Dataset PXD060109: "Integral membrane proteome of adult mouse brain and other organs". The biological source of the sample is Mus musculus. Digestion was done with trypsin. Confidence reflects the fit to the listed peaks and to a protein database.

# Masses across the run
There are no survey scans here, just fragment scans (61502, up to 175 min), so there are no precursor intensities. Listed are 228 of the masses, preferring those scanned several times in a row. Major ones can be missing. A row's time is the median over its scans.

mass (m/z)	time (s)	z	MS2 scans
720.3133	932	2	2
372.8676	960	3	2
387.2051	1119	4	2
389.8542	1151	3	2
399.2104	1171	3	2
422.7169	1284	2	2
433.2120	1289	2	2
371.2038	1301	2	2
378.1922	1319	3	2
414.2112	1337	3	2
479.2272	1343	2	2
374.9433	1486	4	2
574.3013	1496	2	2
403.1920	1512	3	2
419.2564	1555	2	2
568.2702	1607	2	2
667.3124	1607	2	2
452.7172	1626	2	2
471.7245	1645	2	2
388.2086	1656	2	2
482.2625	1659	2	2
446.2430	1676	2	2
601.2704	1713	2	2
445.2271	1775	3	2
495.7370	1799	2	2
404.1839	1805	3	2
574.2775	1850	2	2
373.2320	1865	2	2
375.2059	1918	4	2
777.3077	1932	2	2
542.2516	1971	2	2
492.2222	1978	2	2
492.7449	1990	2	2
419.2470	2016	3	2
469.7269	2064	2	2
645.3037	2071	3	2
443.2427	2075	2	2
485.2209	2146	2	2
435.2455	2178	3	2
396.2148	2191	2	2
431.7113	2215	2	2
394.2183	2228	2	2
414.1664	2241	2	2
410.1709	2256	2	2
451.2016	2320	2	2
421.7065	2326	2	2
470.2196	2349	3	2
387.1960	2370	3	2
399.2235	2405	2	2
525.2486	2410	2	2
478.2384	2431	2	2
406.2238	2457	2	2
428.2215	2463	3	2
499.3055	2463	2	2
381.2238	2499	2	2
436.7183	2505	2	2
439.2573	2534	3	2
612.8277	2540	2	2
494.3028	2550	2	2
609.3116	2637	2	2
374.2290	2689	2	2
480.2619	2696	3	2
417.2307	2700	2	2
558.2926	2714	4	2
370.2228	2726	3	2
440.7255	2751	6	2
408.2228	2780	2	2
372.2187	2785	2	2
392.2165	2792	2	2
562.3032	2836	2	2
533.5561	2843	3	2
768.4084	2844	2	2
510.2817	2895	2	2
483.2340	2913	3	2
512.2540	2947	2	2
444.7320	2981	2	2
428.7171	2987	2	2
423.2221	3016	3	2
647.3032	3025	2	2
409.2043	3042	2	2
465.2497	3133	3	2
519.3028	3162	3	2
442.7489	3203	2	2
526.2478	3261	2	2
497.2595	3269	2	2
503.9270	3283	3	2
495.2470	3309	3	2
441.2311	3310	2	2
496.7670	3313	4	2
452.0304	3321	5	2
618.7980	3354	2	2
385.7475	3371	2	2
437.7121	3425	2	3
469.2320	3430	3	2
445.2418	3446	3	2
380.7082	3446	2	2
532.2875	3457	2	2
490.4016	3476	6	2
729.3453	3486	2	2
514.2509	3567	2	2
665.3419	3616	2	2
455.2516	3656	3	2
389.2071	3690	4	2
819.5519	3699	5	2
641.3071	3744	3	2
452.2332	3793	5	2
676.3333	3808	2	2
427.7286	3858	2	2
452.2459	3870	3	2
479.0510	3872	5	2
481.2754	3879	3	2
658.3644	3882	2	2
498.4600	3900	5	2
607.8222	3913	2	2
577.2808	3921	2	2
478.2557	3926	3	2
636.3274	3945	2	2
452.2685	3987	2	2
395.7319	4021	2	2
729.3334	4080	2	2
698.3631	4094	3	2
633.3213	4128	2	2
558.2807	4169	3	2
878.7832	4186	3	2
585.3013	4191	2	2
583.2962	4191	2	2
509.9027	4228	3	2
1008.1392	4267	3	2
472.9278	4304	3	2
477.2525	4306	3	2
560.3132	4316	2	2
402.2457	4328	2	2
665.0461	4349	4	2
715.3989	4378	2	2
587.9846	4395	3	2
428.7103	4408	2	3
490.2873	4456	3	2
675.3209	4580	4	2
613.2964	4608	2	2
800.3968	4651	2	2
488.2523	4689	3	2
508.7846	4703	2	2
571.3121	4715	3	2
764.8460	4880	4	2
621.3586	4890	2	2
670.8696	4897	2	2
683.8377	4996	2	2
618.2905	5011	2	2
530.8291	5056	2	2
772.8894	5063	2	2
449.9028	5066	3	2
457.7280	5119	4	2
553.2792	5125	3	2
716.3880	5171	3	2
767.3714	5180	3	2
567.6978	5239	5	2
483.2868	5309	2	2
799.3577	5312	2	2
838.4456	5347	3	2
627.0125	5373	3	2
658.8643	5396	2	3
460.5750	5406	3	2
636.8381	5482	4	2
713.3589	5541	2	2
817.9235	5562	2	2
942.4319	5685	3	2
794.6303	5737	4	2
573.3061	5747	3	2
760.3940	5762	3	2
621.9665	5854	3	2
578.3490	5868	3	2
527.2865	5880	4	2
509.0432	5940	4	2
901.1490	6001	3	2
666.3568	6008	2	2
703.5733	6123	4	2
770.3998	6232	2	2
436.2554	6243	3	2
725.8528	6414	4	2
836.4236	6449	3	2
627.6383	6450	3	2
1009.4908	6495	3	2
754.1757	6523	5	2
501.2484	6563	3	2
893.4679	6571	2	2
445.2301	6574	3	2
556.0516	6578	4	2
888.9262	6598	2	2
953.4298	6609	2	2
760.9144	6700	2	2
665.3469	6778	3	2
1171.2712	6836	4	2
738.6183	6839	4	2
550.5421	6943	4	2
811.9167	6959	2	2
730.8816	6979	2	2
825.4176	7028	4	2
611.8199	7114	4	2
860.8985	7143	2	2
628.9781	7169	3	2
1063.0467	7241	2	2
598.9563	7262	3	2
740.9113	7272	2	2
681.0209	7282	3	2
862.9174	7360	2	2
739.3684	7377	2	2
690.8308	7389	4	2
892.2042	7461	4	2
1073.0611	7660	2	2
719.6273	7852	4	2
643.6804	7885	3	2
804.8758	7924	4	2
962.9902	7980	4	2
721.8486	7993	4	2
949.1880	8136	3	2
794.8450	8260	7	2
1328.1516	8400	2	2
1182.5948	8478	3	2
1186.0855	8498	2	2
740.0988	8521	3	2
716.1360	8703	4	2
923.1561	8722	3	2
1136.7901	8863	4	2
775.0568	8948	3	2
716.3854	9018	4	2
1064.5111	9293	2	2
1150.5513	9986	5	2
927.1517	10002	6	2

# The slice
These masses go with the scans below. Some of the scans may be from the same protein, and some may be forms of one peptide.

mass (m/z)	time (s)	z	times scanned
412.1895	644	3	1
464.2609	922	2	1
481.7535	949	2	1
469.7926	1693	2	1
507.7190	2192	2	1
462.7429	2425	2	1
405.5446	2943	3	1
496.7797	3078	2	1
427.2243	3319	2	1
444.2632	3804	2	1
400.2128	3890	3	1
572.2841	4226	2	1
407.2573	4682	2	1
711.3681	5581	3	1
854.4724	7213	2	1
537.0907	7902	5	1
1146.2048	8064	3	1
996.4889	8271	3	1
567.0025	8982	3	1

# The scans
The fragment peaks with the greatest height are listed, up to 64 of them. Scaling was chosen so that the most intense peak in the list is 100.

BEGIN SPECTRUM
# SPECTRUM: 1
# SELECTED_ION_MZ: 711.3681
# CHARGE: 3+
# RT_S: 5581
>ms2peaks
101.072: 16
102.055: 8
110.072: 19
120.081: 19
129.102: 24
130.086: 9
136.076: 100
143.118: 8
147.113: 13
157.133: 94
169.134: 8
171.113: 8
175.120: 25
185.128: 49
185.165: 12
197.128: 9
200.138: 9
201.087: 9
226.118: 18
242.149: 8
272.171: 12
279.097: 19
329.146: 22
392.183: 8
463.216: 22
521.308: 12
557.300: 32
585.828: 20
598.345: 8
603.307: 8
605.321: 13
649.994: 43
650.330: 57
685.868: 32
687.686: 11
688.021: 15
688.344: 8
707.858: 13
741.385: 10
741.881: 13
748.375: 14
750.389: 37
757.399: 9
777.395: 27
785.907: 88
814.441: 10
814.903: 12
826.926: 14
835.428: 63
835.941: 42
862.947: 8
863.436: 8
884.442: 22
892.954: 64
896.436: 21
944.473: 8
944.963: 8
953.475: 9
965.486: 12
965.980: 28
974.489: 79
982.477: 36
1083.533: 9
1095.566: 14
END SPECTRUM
Assigned peaks:
m/z 175.120: y1 +R
m/z 272.171: y2 +P
m/z 521.308: y9^2
m/z 585.828: y10^2 +E
m/z 685.868: y12^2 +AE
m/z 750.389: y13^2 +E
m/z 785.907: y14^2 +A
m/z 892.954: y16^2 +DV
m/z 974.489: y17^2 +Y
m/z 649.994: y17^3
m/z 687.686: y18^3 +L
m/z 185.128: b2 +AL
m/z 463.216: b4 +YD
m/z 741.385: y13-H2O^2
m/z 741.881: y13-NH3^2
m/z 777.395: y14-NH3^2
m/z 826.926: y15-NH3^2
m/z 884.442: y16-NH3^2
m/z 965.486: y17-H2O^2
m/z 965.980: y17-NH3^2
m/z 157.133: a2
m/z 143.118: internal VA-CO
m/z 171.113: internal VA
m/z 279.097: internal YD
m/z 392.183: internal LYD
m/z 102.055: immonium E
m/z 120.081: immonium F
m/z 136.076: immonium Y
m/z 650.330: y17^3 13C
m/z 688.021: y18^3 13C
Top candidate: ALYDVAEAEERFPAAARPR
Probability correct: 0.99
Source protein: Metabotropic glutamate receptor 5 (Grm5, Q3UVX5)
Likely interfering peptide: AEQLFSSALC[Carbamidomethyl]AAR [z=2] - b2 201.087, b3 329.146, y7 748.375, y9 982.477, y10 1095.566

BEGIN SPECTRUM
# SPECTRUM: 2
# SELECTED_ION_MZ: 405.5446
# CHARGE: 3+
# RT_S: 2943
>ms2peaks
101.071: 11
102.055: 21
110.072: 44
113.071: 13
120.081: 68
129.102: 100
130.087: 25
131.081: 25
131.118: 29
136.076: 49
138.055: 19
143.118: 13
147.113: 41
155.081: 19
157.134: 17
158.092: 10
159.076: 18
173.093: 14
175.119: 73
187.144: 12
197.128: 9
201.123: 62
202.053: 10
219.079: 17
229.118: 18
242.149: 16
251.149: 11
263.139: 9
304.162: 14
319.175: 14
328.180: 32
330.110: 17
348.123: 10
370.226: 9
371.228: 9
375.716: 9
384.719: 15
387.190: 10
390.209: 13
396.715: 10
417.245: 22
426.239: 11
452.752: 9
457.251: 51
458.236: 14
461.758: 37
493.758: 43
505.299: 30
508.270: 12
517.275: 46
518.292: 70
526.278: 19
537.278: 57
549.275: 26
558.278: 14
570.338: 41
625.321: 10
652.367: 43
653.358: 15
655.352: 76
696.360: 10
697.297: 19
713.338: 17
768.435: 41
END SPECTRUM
Assigned peaks:
m/z 175.119: y1 +R
m/z 304.162: y2 +E
m/z 417.245: y3 +L
m/z 518.292: y4 +T
m/z 655.352: y5 +H
m/z 328.180: y5^2
m/z 768.435: y6 +L
m/z 384.719: y6^2
m/z 458.236: y7^2 +M[Oxidation]
m/z 493.758: y8^2 +A
m/z 558.278: y9^2 +E
m/z 229.118: b2 +VE
m/z 158.092: y1-NH3
m/z 319.175: y5-H2O^2
m/z 375.716: y6-H2O^2
m/z 426.239: y7-CH4SO^2
m/z 461.758: y8-CH4SO^2
m/z 526.278: y9-CH4SO^2
m/z 549.275: y9-H2O^2
m/z 201.123: a2
m/z 330.110: internal EAM[Oxidation]-H2O
m/z 348.123: internal EAM[Oxidation]
m/z 102.055: immonium E
m/z 110.072: immonium H
Top candidate: VEAM[Oxidation]LHTLER
Probability correct: 0.99
Source protein: Metabotropic glutamate receptor 5 (Grm5, Q3UVX5)

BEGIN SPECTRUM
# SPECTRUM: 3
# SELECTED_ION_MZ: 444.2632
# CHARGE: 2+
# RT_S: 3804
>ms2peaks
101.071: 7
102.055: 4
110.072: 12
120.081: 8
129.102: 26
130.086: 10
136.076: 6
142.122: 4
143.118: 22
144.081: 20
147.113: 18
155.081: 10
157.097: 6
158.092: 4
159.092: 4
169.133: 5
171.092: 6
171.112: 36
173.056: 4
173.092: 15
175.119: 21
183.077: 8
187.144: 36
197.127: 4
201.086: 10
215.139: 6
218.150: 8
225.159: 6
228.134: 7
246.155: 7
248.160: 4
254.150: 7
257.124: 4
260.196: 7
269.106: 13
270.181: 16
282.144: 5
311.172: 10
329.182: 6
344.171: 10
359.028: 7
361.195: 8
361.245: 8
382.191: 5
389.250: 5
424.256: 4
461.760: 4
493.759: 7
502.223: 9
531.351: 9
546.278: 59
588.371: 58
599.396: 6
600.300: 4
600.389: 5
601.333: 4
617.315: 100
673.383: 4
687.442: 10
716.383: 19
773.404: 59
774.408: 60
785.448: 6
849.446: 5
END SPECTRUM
Assigned peaks:
m/z 147.113: y1 +K
m/z 260.196: y2 +I
m/z 361.245: y3 +T
m/z 531.351: y5 +GI
m/z 588.371: y6 +G
m/z 687.442: y7 +V
m/z 201.086: b2 +EA
m/z 129.102: y1-H2O
m/z 130.086: y1-NH3
m/z 183.077: b2-H2O
m/z 282.144: b3-H2O
m/z 102.055: a1
m/z 173.092: a2
Top candidate: EAVGGITIK
Probability correct: 0.99
Source protein: Metabotropic glutamate receptor 5 (Grm5, Q3UVX5)

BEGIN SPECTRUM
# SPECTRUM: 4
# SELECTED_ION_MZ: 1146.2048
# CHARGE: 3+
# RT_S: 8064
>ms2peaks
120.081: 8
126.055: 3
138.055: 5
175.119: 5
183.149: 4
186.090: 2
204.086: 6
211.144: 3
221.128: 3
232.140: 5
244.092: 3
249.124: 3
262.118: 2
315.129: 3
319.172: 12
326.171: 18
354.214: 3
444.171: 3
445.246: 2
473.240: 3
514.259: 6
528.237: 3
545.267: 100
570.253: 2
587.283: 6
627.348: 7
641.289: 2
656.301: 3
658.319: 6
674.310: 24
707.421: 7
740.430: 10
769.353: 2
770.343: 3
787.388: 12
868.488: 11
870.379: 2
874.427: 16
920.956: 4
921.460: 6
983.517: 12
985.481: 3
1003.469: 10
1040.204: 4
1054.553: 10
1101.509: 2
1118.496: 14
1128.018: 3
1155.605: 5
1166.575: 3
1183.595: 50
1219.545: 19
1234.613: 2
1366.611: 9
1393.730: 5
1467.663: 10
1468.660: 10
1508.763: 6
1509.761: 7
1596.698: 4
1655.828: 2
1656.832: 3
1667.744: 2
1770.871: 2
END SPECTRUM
Assigned peaks:
m/z 175.119: y1 +R
m/z 232.140: y2 +G
m/z 319.172: y3 +S
m/z 545.267: y5 +PE
m/z 674.310: y6 +E
m/z 787.388: y7 +L
m/z 874.427: y8 +S
m/z 1003.469: y9 +E
m/z 1118.496: y10 +D
m/z 1219.545: y11 +T
m/z 1366.611: y12 +F
m/z 1467.663: y13 +T
m/z 1596.698: y14 +E
m/z 1667.744: y15 +A
m/z 514.259: b4
m/z 627.348: b5 +L
m/z 740.430: b6 +L
m/z 868.488: b7 +Q
m/z 983.517: b8 +D
m/z 1054.553: b9 +A
m/z 1183.595: b10 +E
m/z 1393.730: b12 +PL
m/z 1508.763: b13 +D
m/z 1655.828: b14 +F
m/z 920.956: b16^2 +NA
m/z 985.481: b17^2 +E
m/z 528.237: y5-NH3
m/z 656.301: y6-H2O
m/z 249.124: b4-NH3^2
m/z 1166.575: b10-NH3
m/z 1155.605: a10
m/z 183.149: internal PL-CO
m/z 211.144: internal PL
m/z 244.092: internal QD
m/z 262.118: internal FN
m/z 315.129: internal QDA
m/z 326.171: internal PLD
m/z 444.171: internal QDAE
m/z 473.240: internal PLDF
m/z 587.283: internal PLDFN
m/z 658.319: internal PLDFNA
m/z 120.081: immonium F
m/z 921.460: b16^2 13C
m/z 1468.660: y13 13C
m/z 1509.761: b13 13C
m/z 1656.832: b14 13C
Top candidate: DRIELLQDAEPLDFNAETFTDESLEPESGR
Probability correct: 0.99
Source protein: G-protein coupled receptor-associated protein LMBRD2 (Lmbrd2, Q8C561)

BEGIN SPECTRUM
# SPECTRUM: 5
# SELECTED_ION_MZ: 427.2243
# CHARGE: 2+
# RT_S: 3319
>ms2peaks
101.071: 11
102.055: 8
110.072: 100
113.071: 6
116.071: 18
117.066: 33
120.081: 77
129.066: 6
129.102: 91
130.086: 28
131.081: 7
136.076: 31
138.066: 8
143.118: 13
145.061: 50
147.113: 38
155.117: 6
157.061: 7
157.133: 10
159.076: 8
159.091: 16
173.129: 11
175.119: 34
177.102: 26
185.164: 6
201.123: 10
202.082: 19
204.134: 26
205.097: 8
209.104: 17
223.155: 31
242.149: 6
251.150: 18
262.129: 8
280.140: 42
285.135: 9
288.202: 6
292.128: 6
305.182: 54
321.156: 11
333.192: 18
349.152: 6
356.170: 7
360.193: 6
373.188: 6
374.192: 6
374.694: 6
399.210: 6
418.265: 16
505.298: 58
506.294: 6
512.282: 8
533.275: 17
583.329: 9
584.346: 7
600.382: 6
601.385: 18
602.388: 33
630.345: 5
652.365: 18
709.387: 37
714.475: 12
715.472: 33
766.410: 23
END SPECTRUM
Assigned peaks:
m/z 147.113: y1 +K
m/z 204.134: y2 +G
m/z 305.182: y3 +T
m/z 418.265: y4 +I
m/z 505.298: y5 +S
m/z 652.365: y6 +F
m/z 709.387: y7 +G
m/z 766.410: y8 +G
m/z 145.061: b2 +SG
m/z 202.082: b3 +G
m/z 349.152: b4 +F
m/z 129.102: y1-H2O
m/z 130.086: y1-NH3
m/z 201.123: y4-NH3^2
m/z 117.066: a2
m/z 321.156: a4
m/z 292.128: internal GFS
m/z 120.081: immonium F
Top candidate: SGGFSITGK
Probability correct: 0.99
Source protein: G-protein coupled receptor-associated protein LMBRD2 (Lmbrd2, Q8C561)

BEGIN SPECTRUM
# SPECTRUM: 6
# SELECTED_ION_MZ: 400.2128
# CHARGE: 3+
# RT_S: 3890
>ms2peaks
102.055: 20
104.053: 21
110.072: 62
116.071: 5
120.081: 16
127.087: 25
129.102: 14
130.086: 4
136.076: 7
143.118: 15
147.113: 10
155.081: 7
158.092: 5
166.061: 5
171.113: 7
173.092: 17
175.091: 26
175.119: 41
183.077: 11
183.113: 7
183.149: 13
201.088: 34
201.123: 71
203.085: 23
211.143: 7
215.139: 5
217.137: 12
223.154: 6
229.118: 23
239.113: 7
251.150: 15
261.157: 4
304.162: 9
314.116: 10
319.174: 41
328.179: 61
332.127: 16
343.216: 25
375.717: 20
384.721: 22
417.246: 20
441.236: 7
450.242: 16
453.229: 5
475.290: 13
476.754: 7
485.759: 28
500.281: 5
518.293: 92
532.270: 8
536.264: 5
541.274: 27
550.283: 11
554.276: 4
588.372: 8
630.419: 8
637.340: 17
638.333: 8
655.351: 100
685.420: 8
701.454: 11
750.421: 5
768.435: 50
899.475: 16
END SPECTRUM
Relative to scan 2, the neutral mass is about 16.00 Da lighter. Recurring here: that scan's y1, y2, y3, y4, y5, y5^2, y6 and y6^2. Shifted by that mass, divided by the ion's charge: that scan's y7^2 to 450.242, y8^2 to 485.759, y9^2 to 550.283.
Assigned peaks:
m/z 175.119: y1 +R
m/z 304.162: y2 +E
m/z 417.246: y3 +L
m/z 518.293: y4 +T
m/z 655.351: y5 +H
m/z 328.179: y5^2
m/z 768.435: y6 +L
m/z 384.721: y6^2
m/z 899.475: y7 +M
m/z 450.242: y7^2
m/z 485.759: y8^2 +A
m/z 550.283: y9^2 +E
m/z 229.118: b2 +VE
m/z 158.092: y1-NH3
m/z 500.281: y4-H2O
m/z 637.340: y5-H2O
m/z 319.174: y5-H2O^2
m/z 750.421: y6-H2O
m/z 375.717: y6-H2O^2
m/z 441.236: y7-H2O^2
m/z 476.754: y8-H2O^2
m/z 541.274: y9-H2O^2
m/z 201.123: a2
m/z 173.092: internal EA-CO
m/z 175.091: internal AM-CO
m/z 183.077: internal EA-H2O
m/z 201.088: internal EA
m/z 203.085: internal AM
m/z 215.139: internal TL
m/z 223.154: internal LH-CO
m/z 239.113: internal HT
m/z 251.150: internal LH
m/z 314.116: internal EAM-H2O
m/z 332.127: internal EAM
m/z 453.229: internal AMLH
m/z 102.055: immonium E
m/z 104.053: immonium M
m/z 110.072: immonium H
Top candidate: VEAMLHTLER
Probability correct: 0.99
Source protein: Metabotropic glutamate receptor 5 (Grm5, Q3UVX5)

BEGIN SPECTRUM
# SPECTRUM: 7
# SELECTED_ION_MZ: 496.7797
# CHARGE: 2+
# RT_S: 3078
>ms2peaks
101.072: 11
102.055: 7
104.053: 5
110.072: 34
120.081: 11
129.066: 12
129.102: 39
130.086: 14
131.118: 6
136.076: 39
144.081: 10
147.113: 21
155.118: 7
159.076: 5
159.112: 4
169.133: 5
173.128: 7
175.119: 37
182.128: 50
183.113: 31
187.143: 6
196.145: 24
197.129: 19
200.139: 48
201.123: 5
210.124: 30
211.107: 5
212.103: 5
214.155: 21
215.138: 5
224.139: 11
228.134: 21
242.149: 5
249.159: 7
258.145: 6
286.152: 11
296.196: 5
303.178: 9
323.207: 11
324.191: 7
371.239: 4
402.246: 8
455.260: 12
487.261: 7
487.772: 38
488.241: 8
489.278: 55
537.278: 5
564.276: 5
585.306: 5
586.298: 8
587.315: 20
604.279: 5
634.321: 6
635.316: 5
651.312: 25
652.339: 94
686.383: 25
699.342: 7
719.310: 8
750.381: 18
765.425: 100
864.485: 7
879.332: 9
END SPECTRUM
Assigned peaks:
m/z 175.119: y1 +R
m/z 303.178: y2 +Q
m/z 402.246: y3 +V
m/z 489.278: y4 +S
m/z 652.339: y5 +Y
m/z 765.425: y6 +I
m/z 864.485: y7 +V
m/z 228.134: b2 +QV
m/z 286.152: y2-NH3
m/z 635.316: y5-NH3
m/z 210.124: b2-H2O
m/z 211.107: b2-NH3
m/z 323.207: b3-H2O
m/z 324.191: b3-NH3
m/z 101.072: a1
m/z 200.139: a2
m/z 487.772: p-H2O^2
m/z 136.076: immonium Y
Top candidate: QVIYSVQR
Probability correct: 0.99
Source protein: G-protein coupled receptor-associated protein LMBRD2 (Lmbrd2, Q8C561)

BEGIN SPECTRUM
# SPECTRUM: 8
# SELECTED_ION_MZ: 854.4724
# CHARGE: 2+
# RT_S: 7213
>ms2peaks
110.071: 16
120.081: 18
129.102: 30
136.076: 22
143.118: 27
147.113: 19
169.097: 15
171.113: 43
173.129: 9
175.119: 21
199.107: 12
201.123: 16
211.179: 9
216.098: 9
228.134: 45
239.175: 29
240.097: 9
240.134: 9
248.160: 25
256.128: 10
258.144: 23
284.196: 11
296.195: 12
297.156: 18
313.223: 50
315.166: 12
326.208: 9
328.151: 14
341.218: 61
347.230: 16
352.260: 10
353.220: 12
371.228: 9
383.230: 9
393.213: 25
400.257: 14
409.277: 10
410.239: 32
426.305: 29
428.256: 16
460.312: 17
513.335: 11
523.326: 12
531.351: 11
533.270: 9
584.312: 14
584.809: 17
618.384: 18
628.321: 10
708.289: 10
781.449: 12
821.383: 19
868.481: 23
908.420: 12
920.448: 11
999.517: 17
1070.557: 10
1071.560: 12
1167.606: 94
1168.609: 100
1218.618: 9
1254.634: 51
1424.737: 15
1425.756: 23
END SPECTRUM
Assigned peaks:
m/z 147.113: y1 +K
m/z 248.160: y2 +T
m/z 347.230: y3 +V
m/z 460.312: y4 +L
m/z 531.351: y5 +A
m/z 618.384: y6 +S
m/z 781.449: y7 +Y
m/z 868.481: y8 +S
m/z 999.517: y9 +M
m/z 1070.557: y10 +A
m/z 1167.606: y11 +P
m/z 584.312: y11^2
m/z 1254.634: y12 +S
m/z 1424.737: y14 +GL
m/z 171.113: b2 +IG
m/z 284.196: b3 +I
m/z 341.218: b4 +G
m/z 129.102: y1-H2O
m/z 513.335: y5-H2O
m/z 523.326: b6-H2O
m/z 143.118: a2
m/z 313.223: a4
m/z 169.097: internal PA
m/z 173.129: internal LS-CO
m/z 201.123: internal LS
m/z 228.134: internal GIG
m/z 240.134: internal GLS-H2O
m/z 256.128: internal SPA
m/z 258.144: internal GLS
m/z 371.228: internal IGLS
m/z 136.076: immonium Y
m/z 584.809: y11^2 13C
m/z 1071.560: y10 13C
m/z 1168.609: y11 13C
Top candidate: IGIGLSPAMSYSALVTK
Probability correct: 0.99
Source protein: Metabotropic glutamate receptor 5 (Grm5, Q3UVX5)

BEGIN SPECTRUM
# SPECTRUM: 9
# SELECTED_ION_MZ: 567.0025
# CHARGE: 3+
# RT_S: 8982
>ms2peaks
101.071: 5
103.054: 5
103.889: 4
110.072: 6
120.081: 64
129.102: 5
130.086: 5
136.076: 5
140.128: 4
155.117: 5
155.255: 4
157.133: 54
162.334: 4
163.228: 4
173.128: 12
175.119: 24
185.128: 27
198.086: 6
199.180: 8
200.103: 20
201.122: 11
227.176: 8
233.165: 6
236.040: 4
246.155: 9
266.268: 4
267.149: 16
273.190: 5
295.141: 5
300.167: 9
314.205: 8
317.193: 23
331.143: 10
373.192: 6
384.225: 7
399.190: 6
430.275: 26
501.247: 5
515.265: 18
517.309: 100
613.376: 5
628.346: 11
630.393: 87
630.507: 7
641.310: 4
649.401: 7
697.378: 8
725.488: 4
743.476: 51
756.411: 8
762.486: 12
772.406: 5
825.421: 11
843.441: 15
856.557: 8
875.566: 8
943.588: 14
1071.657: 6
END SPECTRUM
Assigned peaks:
m/z 175.119: y1 +R
m/z 246.155: y2 +A
m/z 317.193: y3 +A
m/z 430.275: y4 +L
m/z 517.309: y5 +S
m/z 630.393: y6 +L
m/z 743.476: y7 +L
m/z 856.557: y8 +L
m/z 943.588: y9 +S
m/z 1071.657: y10 +Q
m/z 185.128: b2 +AI
m/z 384.225: b4 +AQ
m/z 515.265: b5 +M
m/z 628.346: b6 +I
m/z 756.411: b7 +Q
m/z 843.441: b8 +S
m/z 300.167: y3-NH3
m/z 613.376: y6-NH3
m/z 825.421: b8-H2O
m/z 157.133: a2
m/z 173.128: internal SL-CO
m/z 199.180: internal LL-CO
m/z 200.103: internal AQ
m/z 201.122: internal SL
m/z 227.176: internal LL
m/z 314.205: internal SLL
m/z 331.143: internal AQM
m/z 373.192: internal QMI
m/z 501.247: internal QMIQ
m/z 101.071: immonium Q
Top candidate: AIAQMIQSLLLSLAAR
Probability correct: 0.99
Source protein: RasGEF domain family, member 1A (Rasgef1a, A0A0N4SVR5)

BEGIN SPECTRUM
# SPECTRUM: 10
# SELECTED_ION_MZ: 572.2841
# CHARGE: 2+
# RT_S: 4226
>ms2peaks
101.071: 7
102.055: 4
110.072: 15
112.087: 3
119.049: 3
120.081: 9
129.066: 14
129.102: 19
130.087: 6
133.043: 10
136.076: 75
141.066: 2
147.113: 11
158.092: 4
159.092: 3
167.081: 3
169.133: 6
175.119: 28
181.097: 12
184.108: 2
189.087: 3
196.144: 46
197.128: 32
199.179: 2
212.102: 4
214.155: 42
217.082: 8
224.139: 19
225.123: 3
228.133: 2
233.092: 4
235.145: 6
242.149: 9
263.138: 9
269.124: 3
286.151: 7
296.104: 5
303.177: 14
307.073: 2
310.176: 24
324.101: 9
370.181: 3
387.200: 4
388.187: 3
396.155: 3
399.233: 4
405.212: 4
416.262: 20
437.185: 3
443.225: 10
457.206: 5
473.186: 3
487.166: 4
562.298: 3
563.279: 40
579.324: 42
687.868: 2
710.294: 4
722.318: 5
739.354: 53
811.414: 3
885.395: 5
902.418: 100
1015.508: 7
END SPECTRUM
Assigned peaks:
m/z 175.119: y1 +R
m/z 303.177: y2 +Q
m/z 416.262: y3 +L
m/z 579.324: y4 +Y
m/z 739.354: y5 +C[Carbamidomethyl]
m/z 370.181: y5^2
m/z 902.418: y6 +Y
m/z 1015.508: y7 +I
m/z 242.149: b2 +QI
m/z 405.212: b3 +Y
m/z 158.092: y1-NH3
m/z 286.151: y2-NH3
m/z 399.233: y3-NH3
m/z 562.298: y4-NH3
m/z 885.395: y6-NH3
m/z 224.139: b2-H2O
m/z 225.123: b2-NH3
m/z 387.200: b3-H2O
m/z 388.187: b3-NH3
m/z 710.294: b5-H2O
m/z 101.071: a1
m/z 214.155: a2
m/z 563.279: p-H2O^2
m/z 296.104: internal YC[Carbamidomethyl]-CO
m/z 324.101: internal YC[Carbamidomethyl]
m/z 437.185: internal IYC[Carbamidomethyl]
m/z 487.166: internal YC[Carbamidomethyl]Y
m/z 112.087: immonium R-NH3
m/z 133.043: immonium C(cam)
m/z 136.076: immonium Y
Top candidate: QIYC[Carbamidomethyl]YLQR
Probability correct: 0.99
Source protein: Metabotropic glutamate receptor 5 (Grm5, Q3UVX5)

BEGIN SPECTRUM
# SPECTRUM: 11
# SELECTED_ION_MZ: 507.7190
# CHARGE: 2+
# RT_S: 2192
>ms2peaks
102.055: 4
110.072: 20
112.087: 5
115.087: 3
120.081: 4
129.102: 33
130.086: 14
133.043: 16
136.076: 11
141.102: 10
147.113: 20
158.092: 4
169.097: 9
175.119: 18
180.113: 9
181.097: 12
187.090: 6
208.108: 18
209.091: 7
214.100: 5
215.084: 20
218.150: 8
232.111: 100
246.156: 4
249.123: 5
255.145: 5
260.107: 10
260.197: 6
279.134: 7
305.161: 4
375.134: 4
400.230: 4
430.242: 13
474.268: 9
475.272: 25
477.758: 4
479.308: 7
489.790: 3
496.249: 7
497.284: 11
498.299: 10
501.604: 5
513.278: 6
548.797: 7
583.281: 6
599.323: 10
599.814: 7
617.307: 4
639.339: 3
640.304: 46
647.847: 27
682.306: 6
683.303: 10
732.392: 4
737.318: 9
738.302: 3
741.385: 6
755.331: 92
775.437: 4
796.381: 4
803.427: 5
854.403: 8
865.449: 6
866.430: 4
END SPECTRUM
Assigned peaks:
m/z 175.119: y1 +R
m/z 496.249: y4 +SSF
m/z 583.281: y5 +S
m/z 640.304: y6 +G
m/z 755.331: y7 +D
m/z 854.403: y8 +V
m/z 260.107: b2 +C[Carbamidomethyl]V
m/z 375.134: b3 +D
m/z 158.092: y1-NH3
m/z 305.161: y2-NH3
m/z 737.318: y7-H2O
m/z 738.302: y7-NH3
m/z 133.043: a1
m/z 232.111: a2
m/z 112.087: immonium R-NH3
m/z 120.081: immonium F
Top candidate: C[Carbamidomethyl]VDGSSSFR
Probability correct: 0.99
Source protein: Metabotropic glutamate receptor 5 (Grm5, Q3UVX5)

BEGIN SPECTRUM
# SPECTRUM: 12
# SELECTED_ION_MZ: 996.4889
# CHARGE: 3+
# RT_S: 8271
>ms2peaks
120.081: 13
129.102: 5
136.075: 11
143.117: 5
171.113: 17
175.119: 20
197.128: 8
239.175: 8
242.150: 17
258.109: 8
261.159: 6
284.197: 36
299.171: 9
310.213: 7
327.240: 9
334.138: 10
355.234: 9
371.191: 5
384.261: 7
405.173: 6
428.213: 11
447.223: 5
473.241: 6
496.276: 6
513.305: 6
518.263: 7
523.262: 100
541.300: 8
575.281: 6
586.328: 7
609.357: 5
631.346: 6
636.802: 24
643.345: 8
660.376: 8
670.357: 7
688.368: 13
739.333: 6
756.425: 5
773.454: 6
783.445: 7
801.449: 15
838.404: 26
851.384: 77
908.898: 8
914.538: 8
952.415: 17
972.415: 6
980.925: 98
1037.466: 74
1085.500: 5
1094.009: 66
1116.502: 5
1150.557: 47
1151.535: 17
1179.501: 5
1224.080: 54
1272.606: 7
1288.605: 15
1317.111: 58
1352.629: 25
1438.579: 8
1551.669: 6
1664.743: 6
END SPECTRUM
Assigned peaks:
m/z 175.119: y1 +R
m/z 523.262: y4 +GYQ
m/z 739.333: y6 +TD
m/z 838.404: y7 +V
m/z 1116.502: y9 +YD
m/z 1272.606: y10 +R
m/z 636.802: y10^2
m/z 851.384: y14^2
m/z 908.898: y15^2 +D
m/z 952.415: y16^2 +S
m/z 980.925: y17^2 +G
m/z 1037.466: y18^2 +L
m/z 1094.009: y19^2 +L
m/z 1150.557: y20^2 +L
m/z 1224.080: y21^2 +F
m/z 1288.605: y22^2 +E
m/z 1317.111: y23^2 +G
m/z 1352.629: y24^2 +A
m/z 171.113: b2 +LG
m/z 284.197: b3 +L
m/z 355.234: b4 +A
m/z 541.300: b6 +GE
m/z 688.368: b7 +F
m/z 801.449: b8 +L
m/z 914.538: b9 +L
m/z 972.415: y17-NH3^2
m/z 1085.500: y19-NH3^2
m/z 670.357: b7-H2O
m/z 783.445: b8-H2O
m/z 143.117: a2
m/z 327.240: a4
m/z 513.305: a6
m/z 660.376: a7
m/z 773.454: a8
m/z 242.150: internal GLA
m/z 258.109: internal AGE
m/z 261.159: internal FL
m/z 299.171: internal GLAG
m/z 334.138: internal GEF
m/z 371.191: internal LAGE
m/z 447.223: internal GEFL
m/z 120.081: immonium F
m/z 136.075: immonium Y
Top candidate: LGLAGEFLLLGSDGWADRYDVTDGYQR
Probability correct: 0.99
Source protein: Metabotropic glutamate receptor 5 (Grm5, Q3UVX5)

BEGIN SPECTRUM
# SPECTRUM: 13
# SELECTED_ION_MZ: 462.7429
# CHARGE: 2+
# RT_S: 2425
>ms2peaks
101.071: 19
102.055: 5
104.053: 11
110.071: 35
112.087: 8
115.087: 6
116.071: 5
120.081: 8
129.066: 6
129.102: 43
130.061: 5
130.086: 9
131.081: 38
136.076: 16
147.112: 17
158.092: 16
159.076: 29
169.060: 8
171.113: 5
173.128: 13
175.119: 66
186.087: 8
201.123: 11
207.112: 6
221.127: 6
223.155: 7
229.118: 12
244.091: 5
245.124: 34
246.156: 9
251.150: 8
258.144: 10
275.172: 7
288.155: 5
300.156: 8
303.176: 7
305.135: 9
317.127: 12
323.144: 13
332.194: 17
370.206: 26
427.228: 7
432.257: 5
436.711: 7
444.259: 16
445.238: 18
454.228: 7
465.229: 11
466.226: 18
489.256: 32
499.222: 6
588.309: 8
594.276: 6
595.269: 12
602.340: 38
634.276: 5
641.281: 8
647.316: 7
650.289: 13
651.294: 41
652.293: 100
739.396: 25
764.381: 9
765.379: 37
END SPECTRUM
Assigned peaks:
m/z 175.119: y1 +R
m/z 303.176: y2 +Q
m/z 489.256: y3 +W
m/z 602.340: y4 +L
m/z 739.396: y5 +H
m/z 370.206: y5^2
m/z 186.087: b2 +GQ
m/z 323.144: b3 +H
m/z 169.060: b2-NH3
m/z 305.135: b3-H2O
m/z 158.092: a2
m/z 454.228: p-NH3^2
m/z 101.071: immonium Q
m/z 110.071: immonium H
m/z 112.087: immonium R-NH3
Top candidate: GQHLWQR
Probability correct: 0.99
Source protein: Metabotropic glutamate receptor 5 (Grm5, Q3UVX5)

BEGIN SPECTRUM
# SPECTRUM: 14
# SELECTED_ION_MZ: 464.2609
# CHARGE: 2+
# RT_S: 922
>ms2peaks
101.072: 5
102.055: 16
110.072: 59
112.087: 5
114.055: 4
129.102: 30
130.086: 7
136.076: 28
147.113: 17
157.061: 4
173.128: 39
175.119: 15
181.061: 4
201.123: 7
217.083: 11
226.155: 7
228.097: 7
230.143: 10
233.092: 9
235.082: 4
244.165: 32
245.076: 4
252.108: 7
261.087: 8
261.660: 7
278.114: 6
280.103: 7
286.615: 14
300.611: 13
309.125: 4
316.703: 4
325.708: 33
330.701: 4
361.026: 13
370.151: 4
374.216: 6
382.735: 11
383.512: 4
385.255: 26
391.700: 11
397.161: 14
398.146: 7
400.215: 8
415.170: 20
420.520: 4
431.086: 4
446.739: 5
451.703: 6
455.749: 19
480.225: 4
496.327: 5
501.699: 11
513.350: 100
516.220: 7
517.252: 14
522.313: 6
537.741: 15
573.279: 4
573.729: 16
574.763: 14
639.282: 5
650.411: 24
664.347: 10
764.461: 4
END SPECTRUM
Assigned peaks:
m/z 147.113: y1 +K
m/z 513.350: y4 +PLR
m/z 650.411: y5 +H
m/z 325.708: y5^2
m/z 764.461: y6 +N
m/z 382.735: y6^2
m/z 278.114: b2 +YN
m/z 415.170: b3 +H
m/z 129.102: y1-H2O
m/z 130.086: y1-NH3
m/z 496.327: y4-NH3
m/z 374.216: y6-NH3^2
m/z 261.087: b2-NH3
m/z 397.161: b3-H2O
m/z 398.146: b3-NH3
m/z 455.749: p-NH3^2
m/z 252.108: internal NH
m/z 110.072: immonium H
m/z 112.087: immonium R-NH3
m/z 136.076: immonium Y
Top candidate: YNHPLRK
Probability correct: 0.90
Source protein: G-protein coupled receptor-associated protein LMBRD2 (Lmbrd2, Q8C561)

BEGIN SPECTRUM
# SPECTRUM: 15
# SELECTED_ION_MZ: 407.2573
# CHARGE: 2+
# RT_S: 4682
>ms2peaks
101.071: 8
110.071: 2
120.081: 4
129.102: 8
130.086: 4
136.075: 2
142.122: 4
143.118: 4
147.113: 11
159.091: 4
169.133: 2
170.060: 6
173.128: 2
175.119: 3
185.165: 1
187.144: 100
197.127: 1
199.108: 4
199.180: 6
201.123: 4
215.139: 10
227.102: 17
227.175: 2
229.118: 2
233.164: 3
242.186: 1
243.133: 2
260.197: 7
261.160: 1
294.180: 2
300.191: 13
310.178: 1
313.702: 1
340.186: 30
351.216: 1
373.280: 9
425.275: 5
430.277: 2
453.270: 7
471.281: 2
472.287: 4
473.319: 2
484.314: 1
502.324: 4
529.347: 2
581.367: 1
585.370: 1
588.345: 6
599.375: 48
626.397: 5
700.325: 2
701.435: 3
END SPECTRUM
Assigned peaks:
m/z 147.113: y1 +K
m/z 260.197: y2 +L
m/z 373.280: y3 +L
m/z 502.324: y4 +E
m/z 599.375: y5 +P
m/z 300.191: y5^2
m/z 215.139: b2 +TI
m/z 129.102: y1-H2O
m/z 130.086: y1-NH3
m/z 242.186: y2-H2O
m/z 484.314: y4-H2O
m/z 581.367: y5-H2O
m/z 197.127: b2-H2O
m/z 294.180: b3-H2O
m/z 187.144: a2
m/z 199.108: internal PE-CO
m/z 199.180: internal LL-CO
m/z 227.102: internal PE
m/z 227.175: internal LL
m/z 243.133: internal EL
m/z 340.186: internal IPE
m/z 453.270: internal IPEL
Top candidate: TIPELLK
Probability correct: 0.99
Source protein: Guanine nucleotide-binding protein G(I)/G(S)/G(O) subunit gamma-13 (Gng13, Q9JMF3)

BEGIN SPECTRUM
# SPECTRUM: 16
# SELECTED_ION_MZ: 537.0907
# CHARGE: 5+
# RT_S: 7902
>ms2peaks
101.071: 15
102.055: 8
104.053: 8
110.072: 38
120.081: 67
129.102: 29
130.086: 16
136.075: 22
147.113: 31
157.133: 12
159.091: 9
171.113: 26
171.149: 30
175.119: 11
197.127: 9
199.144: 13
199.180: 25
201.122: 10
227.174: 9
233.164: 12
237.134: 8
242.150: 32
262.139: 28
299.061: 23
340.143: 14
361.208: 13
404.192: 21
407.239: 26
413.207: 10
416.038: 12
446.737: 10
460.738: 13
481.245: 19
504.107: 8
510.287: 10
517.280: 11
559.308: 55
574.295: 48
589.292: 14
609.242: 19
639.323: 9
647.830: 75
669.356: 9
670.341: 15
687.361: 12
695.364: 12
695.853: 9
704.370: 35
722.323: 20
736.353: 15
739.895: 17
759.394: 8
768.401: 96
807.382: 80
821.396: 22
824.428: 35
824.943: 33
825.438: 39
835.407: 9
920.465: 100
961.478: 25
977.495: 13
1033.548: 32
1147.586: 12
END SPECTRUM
Assigned peaks:
m/z 147.113: y1 +K
m/z 262.139: y2 +D
m/z 361.208: y3 +V
m/z 559.308: y5 +PT
m/z 687.361: y6 +Q
m/z 824.428: y7 +H
m/z 961.478: y8 +H
m/z 481.245: y8^2
m/z 1147.586: y10 +SV
m/z 574.295: y10^2
m/z 647.830: y11^2 +F
m/z 704.370: y12^2 +L
m/z 739.895: y13^2 +A
m/z 768.401: y14^2 +G
m/z 824.943: y15^2 +I
m/z 199.144: b2 +VV
m/z 407.239: b4 +AH
m/z 807.382: b8
m/z 404.192: b8^2
m/z 920.465: b9 +I
m/z 460.738: b9^2
m/z 1033.548: b10 +I
m/z 517.280: b10^2
m/z 129.102: y1-H2O
m/z 130.086: y1-NH3
m/z 669.356: y6-H2O
m/z 670.341: y6-NH3
m/z 639.323: y11-NH3^2
m/z 695.364: y12-H2O^2
m/z 695.853: y12-NH3^2
m/z 759.394: y14-H2O^2
m/z 171.149: a2
m/z 171.113: internal VA
m/z 199.180: internal II-CO
m/z 201.122: internal TV
m/z 227.174: internal II
m/z 237.134: internal VH
m/z 242.150: internal IGA
m/z 340.143: internal AHM
m/z 101.071: immonium Q
m/z 104.053: immonium M
m/z 110.072: immonium H
m/z 120.081: immonium F
m/z 825.438: y15^2 13C
Top candidate: VVAHMPGDIIIGALFSVHHQPTVDK
Probability correct: 0.99
Source protein: Metabotropic glutamate receptor 5 (Grm5, Q3UVX5)

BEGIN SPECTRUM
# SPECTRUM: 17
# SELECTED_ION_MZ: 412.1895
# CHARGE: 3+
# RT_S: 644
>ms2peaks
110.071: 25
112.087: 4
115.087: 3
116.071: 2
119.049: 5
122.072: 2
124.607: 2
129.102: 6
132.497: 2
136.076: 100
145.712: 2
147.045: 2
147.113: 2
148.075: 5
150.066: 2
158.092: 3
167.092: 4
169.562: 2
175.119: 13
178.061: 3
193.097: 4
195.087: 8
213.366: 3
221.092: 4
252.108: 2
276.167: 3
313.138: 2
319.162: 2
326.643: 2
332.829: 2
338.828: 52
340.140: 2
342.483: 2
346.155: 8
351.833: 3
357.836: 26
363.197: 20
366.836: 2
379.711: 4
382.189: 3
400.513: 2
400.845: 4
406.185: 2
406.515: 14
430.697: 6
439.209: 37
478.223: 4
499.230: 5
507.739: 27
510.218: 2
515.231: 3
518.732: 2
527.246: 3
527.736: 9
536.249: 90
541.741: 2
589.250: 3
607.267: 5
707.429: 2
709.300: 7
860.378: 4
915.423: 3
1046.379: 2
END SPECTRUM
Assigned peaks:
m/z 175.119: y1 +R
m/z 276.167: y2 +T
m/z 363.197: y3 +S
m/z 478.223: y4 +D
m/z 607.267: y5 +E
m/z 382.189: y6^2 +R
m/z 439.209: y7^2 +N
m/z 507.739: y8^2 +H
m/z 338.828: y8^3
m/z 536.249: y9^2 +G
m/z 357.836: y9^3
m/z 221.092: b2 +YG
m/z 158.092: y1-NH3
m/z 860.378: y7-NH3
m/z 430.697: y7-NH3^2
m/z 499.230: y8-NH3^2
m/z 527.246: y9-H2O^2
m/z 527.736: y9-NH3^2
m/z 340.140: b3-H2O
m/z 193.097: a2
m/z 406.185: p-H2O^3
m/z 406.515: p-NH3^3
m/z 167.092: internal GH-CO
m/z 195.087: internal GH
m/z 252.108: internal HN
m/z 110.071: immonium H
m/z 112.087: immonium R-NH3
m/z 136.076: immonium Y
Top candidate: YGHNREDSTR
Probability correct: 0.99
Source protein: G-protein coupled receptor-associated protein LMBRD2 (Lmbrd2, Q8C561)

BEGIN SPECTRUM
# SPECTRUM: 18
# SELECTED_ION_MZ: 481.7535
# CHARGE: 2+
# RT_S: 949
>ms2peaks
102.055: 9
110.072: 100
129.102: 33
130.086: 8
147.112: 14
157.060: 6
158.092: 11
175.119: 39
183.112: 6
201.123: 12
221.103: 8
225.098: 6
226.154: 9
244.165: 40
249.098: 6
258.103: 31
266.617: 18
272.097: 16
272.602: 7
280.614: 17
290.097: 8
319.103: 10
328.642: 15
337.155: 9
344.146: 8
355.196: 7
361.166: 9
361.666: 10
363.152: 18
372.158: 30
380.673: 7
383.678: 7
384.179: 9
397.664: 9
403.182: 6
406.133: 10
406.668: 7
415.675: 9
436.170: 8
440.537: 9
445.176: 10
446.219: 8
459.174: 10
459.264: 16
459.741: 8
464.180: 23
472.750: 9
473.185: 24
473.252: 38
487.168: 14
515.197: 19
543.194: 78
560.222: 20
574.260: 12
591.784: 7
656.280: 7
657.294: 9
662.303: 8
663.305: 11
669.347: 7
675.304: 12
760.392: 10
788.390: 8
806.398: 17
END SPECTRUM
Assigned peaks:
m/z 175.119: y1 +R
m/z 806.398: y8
m/z 574.260: b6
m/z 675.304: b7 +T
m/z 788.390: b8 +L
m/z 158.092: y1-NH3
m/z 657.294: b7-H2O
m/z 760.392: a8
m/z 472.750: p-H2O^2
m/z 102.055: immonium E
Top candidate: RGSSGETLR
Probability correct: 0.90
Source protein: Metabotropic glutamate receptor 5 (Grm5, Q3UVX5)

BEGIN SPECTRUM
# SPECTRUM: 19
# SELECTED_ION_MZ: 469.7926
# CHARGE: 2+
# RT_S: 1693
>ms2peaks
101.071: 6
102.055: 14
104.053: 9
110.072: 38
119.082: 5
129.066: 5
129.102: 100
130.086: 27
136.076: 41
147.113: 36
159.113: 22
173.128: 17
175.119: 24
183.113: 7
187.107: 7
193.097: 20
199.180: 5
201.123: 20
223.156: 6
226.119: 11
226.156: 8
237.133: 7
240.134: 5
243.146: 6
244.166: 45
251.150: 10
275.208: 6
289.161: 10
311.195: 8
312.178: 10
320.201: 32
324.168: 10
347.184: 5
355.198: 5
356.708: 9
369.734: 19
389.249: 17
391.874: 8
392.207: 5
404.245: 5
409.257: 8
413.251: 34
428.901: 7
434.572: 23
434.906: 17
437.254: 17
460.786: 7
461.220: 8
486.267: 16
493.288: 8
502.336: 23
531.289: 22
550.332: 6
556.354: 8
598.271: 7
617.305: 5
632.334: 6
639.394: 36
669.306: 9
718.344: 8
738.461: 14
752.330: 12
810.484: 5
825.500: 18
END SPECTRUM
Assigned peaks:
m/z 147.113: y1 +K
m/z 275.208: y2 +K
m/z 389.249: y3 +N
m/z 502.336: y4 +I
m/z 639.394: y5 +H
m/z 320.201: y5^2
m/z 738.461: y6 +V
m/z 369.734: y6^2
m/z 825.500: y7 +S
m/z 413.251: y7^2
m/z 201.123: b2 +LS
m/z 437.254: b4 +VH
m/z 550.332: b5 +I
m/z 129.102: y1-H2O
m/z 130.086: y1-NH3
m/z 404.245: y7-H2O^2
m/z 183.113: b2-H2O
m/z 173.128: a2
m/z 409.257: a4
m/z 460.786: p-H2O^2
m/z 324.168: internal SVH
m/z 493.288: internal HINK
m/z 110.072: immonium H
Top candidate: LSVHINKK
Probability correct: 0.99
Source protein: Metabotropic glutamate receptor 5 (Grm5, Q3UVX5)

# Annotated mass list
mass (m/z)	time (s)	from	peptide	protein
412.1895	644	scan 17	YGHNREDSTR	Lmbrd2
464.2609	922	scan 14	YNHPLRK	Lmbrd2
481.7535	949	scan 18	RGSSGETLR	Grm5
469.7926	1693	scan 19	LSVHINKK	Grm5
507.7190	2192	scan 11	C[Carbamidomethyl]VDGSSSFR	Grm5
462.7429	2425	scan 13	GQHLWQR	Grm5
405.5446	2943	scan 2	VEAM[Oxidation]LHTLER	Grm5
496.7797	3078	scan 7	QVIYSVQR	Lmbrd2
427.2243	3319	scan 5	SGGFSITGK	Lmbrd2
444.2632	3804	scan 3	EAVGGITIK	Grm5
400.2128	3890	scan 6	VEAMLHTLER	Grm5
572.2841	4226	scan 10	QIYC[Carbamidomethyl]YLQR	Grm5
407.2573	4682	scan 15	TIPELLK	Gng13
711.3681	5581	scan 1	ALYDVAEAEERFPAAARPR	Grm5
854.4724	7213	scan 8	IGIGLSPAMSYSALVTK	Grm5
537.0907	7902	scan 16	VVAHMPGDIIIGALFSVHHQPTVDK	Grm5
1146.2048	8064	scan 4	DRIELLQDAEPLDFNAETFTDESLEPESGR	Lmbrd2
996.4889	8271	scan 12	LGLAGEFLLLGSDGWADRYDVTDGYQR	Grm5
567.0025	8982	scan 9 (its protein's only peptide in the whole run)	AIAQMIQSLLLSLAAR	Rasgef1a (rests on one peptide)

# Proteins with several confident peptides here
- Scans 1, 2, 3, 6, 8, 10, 11, 12, 13, 16, 18 and 19: 11 peptides of Metabotropic glutamate receptor 5 (Grm5, Q3UVX5). These scans cover residues 27-51, 69-78, 129-137, 292-327, 640-664, 868-876, 925-939 and 995-1013 of its 1203 residues.
- Scans 4, 5, 7, 14 and 17: 5 peptides of G-protein coupled receptor-associated protein LMBRD2 (Lmbrd2, Q8C561). These scans cover residues 135-143, 260-266, 312-319, 603-612 and 646-675 of its 694 residues.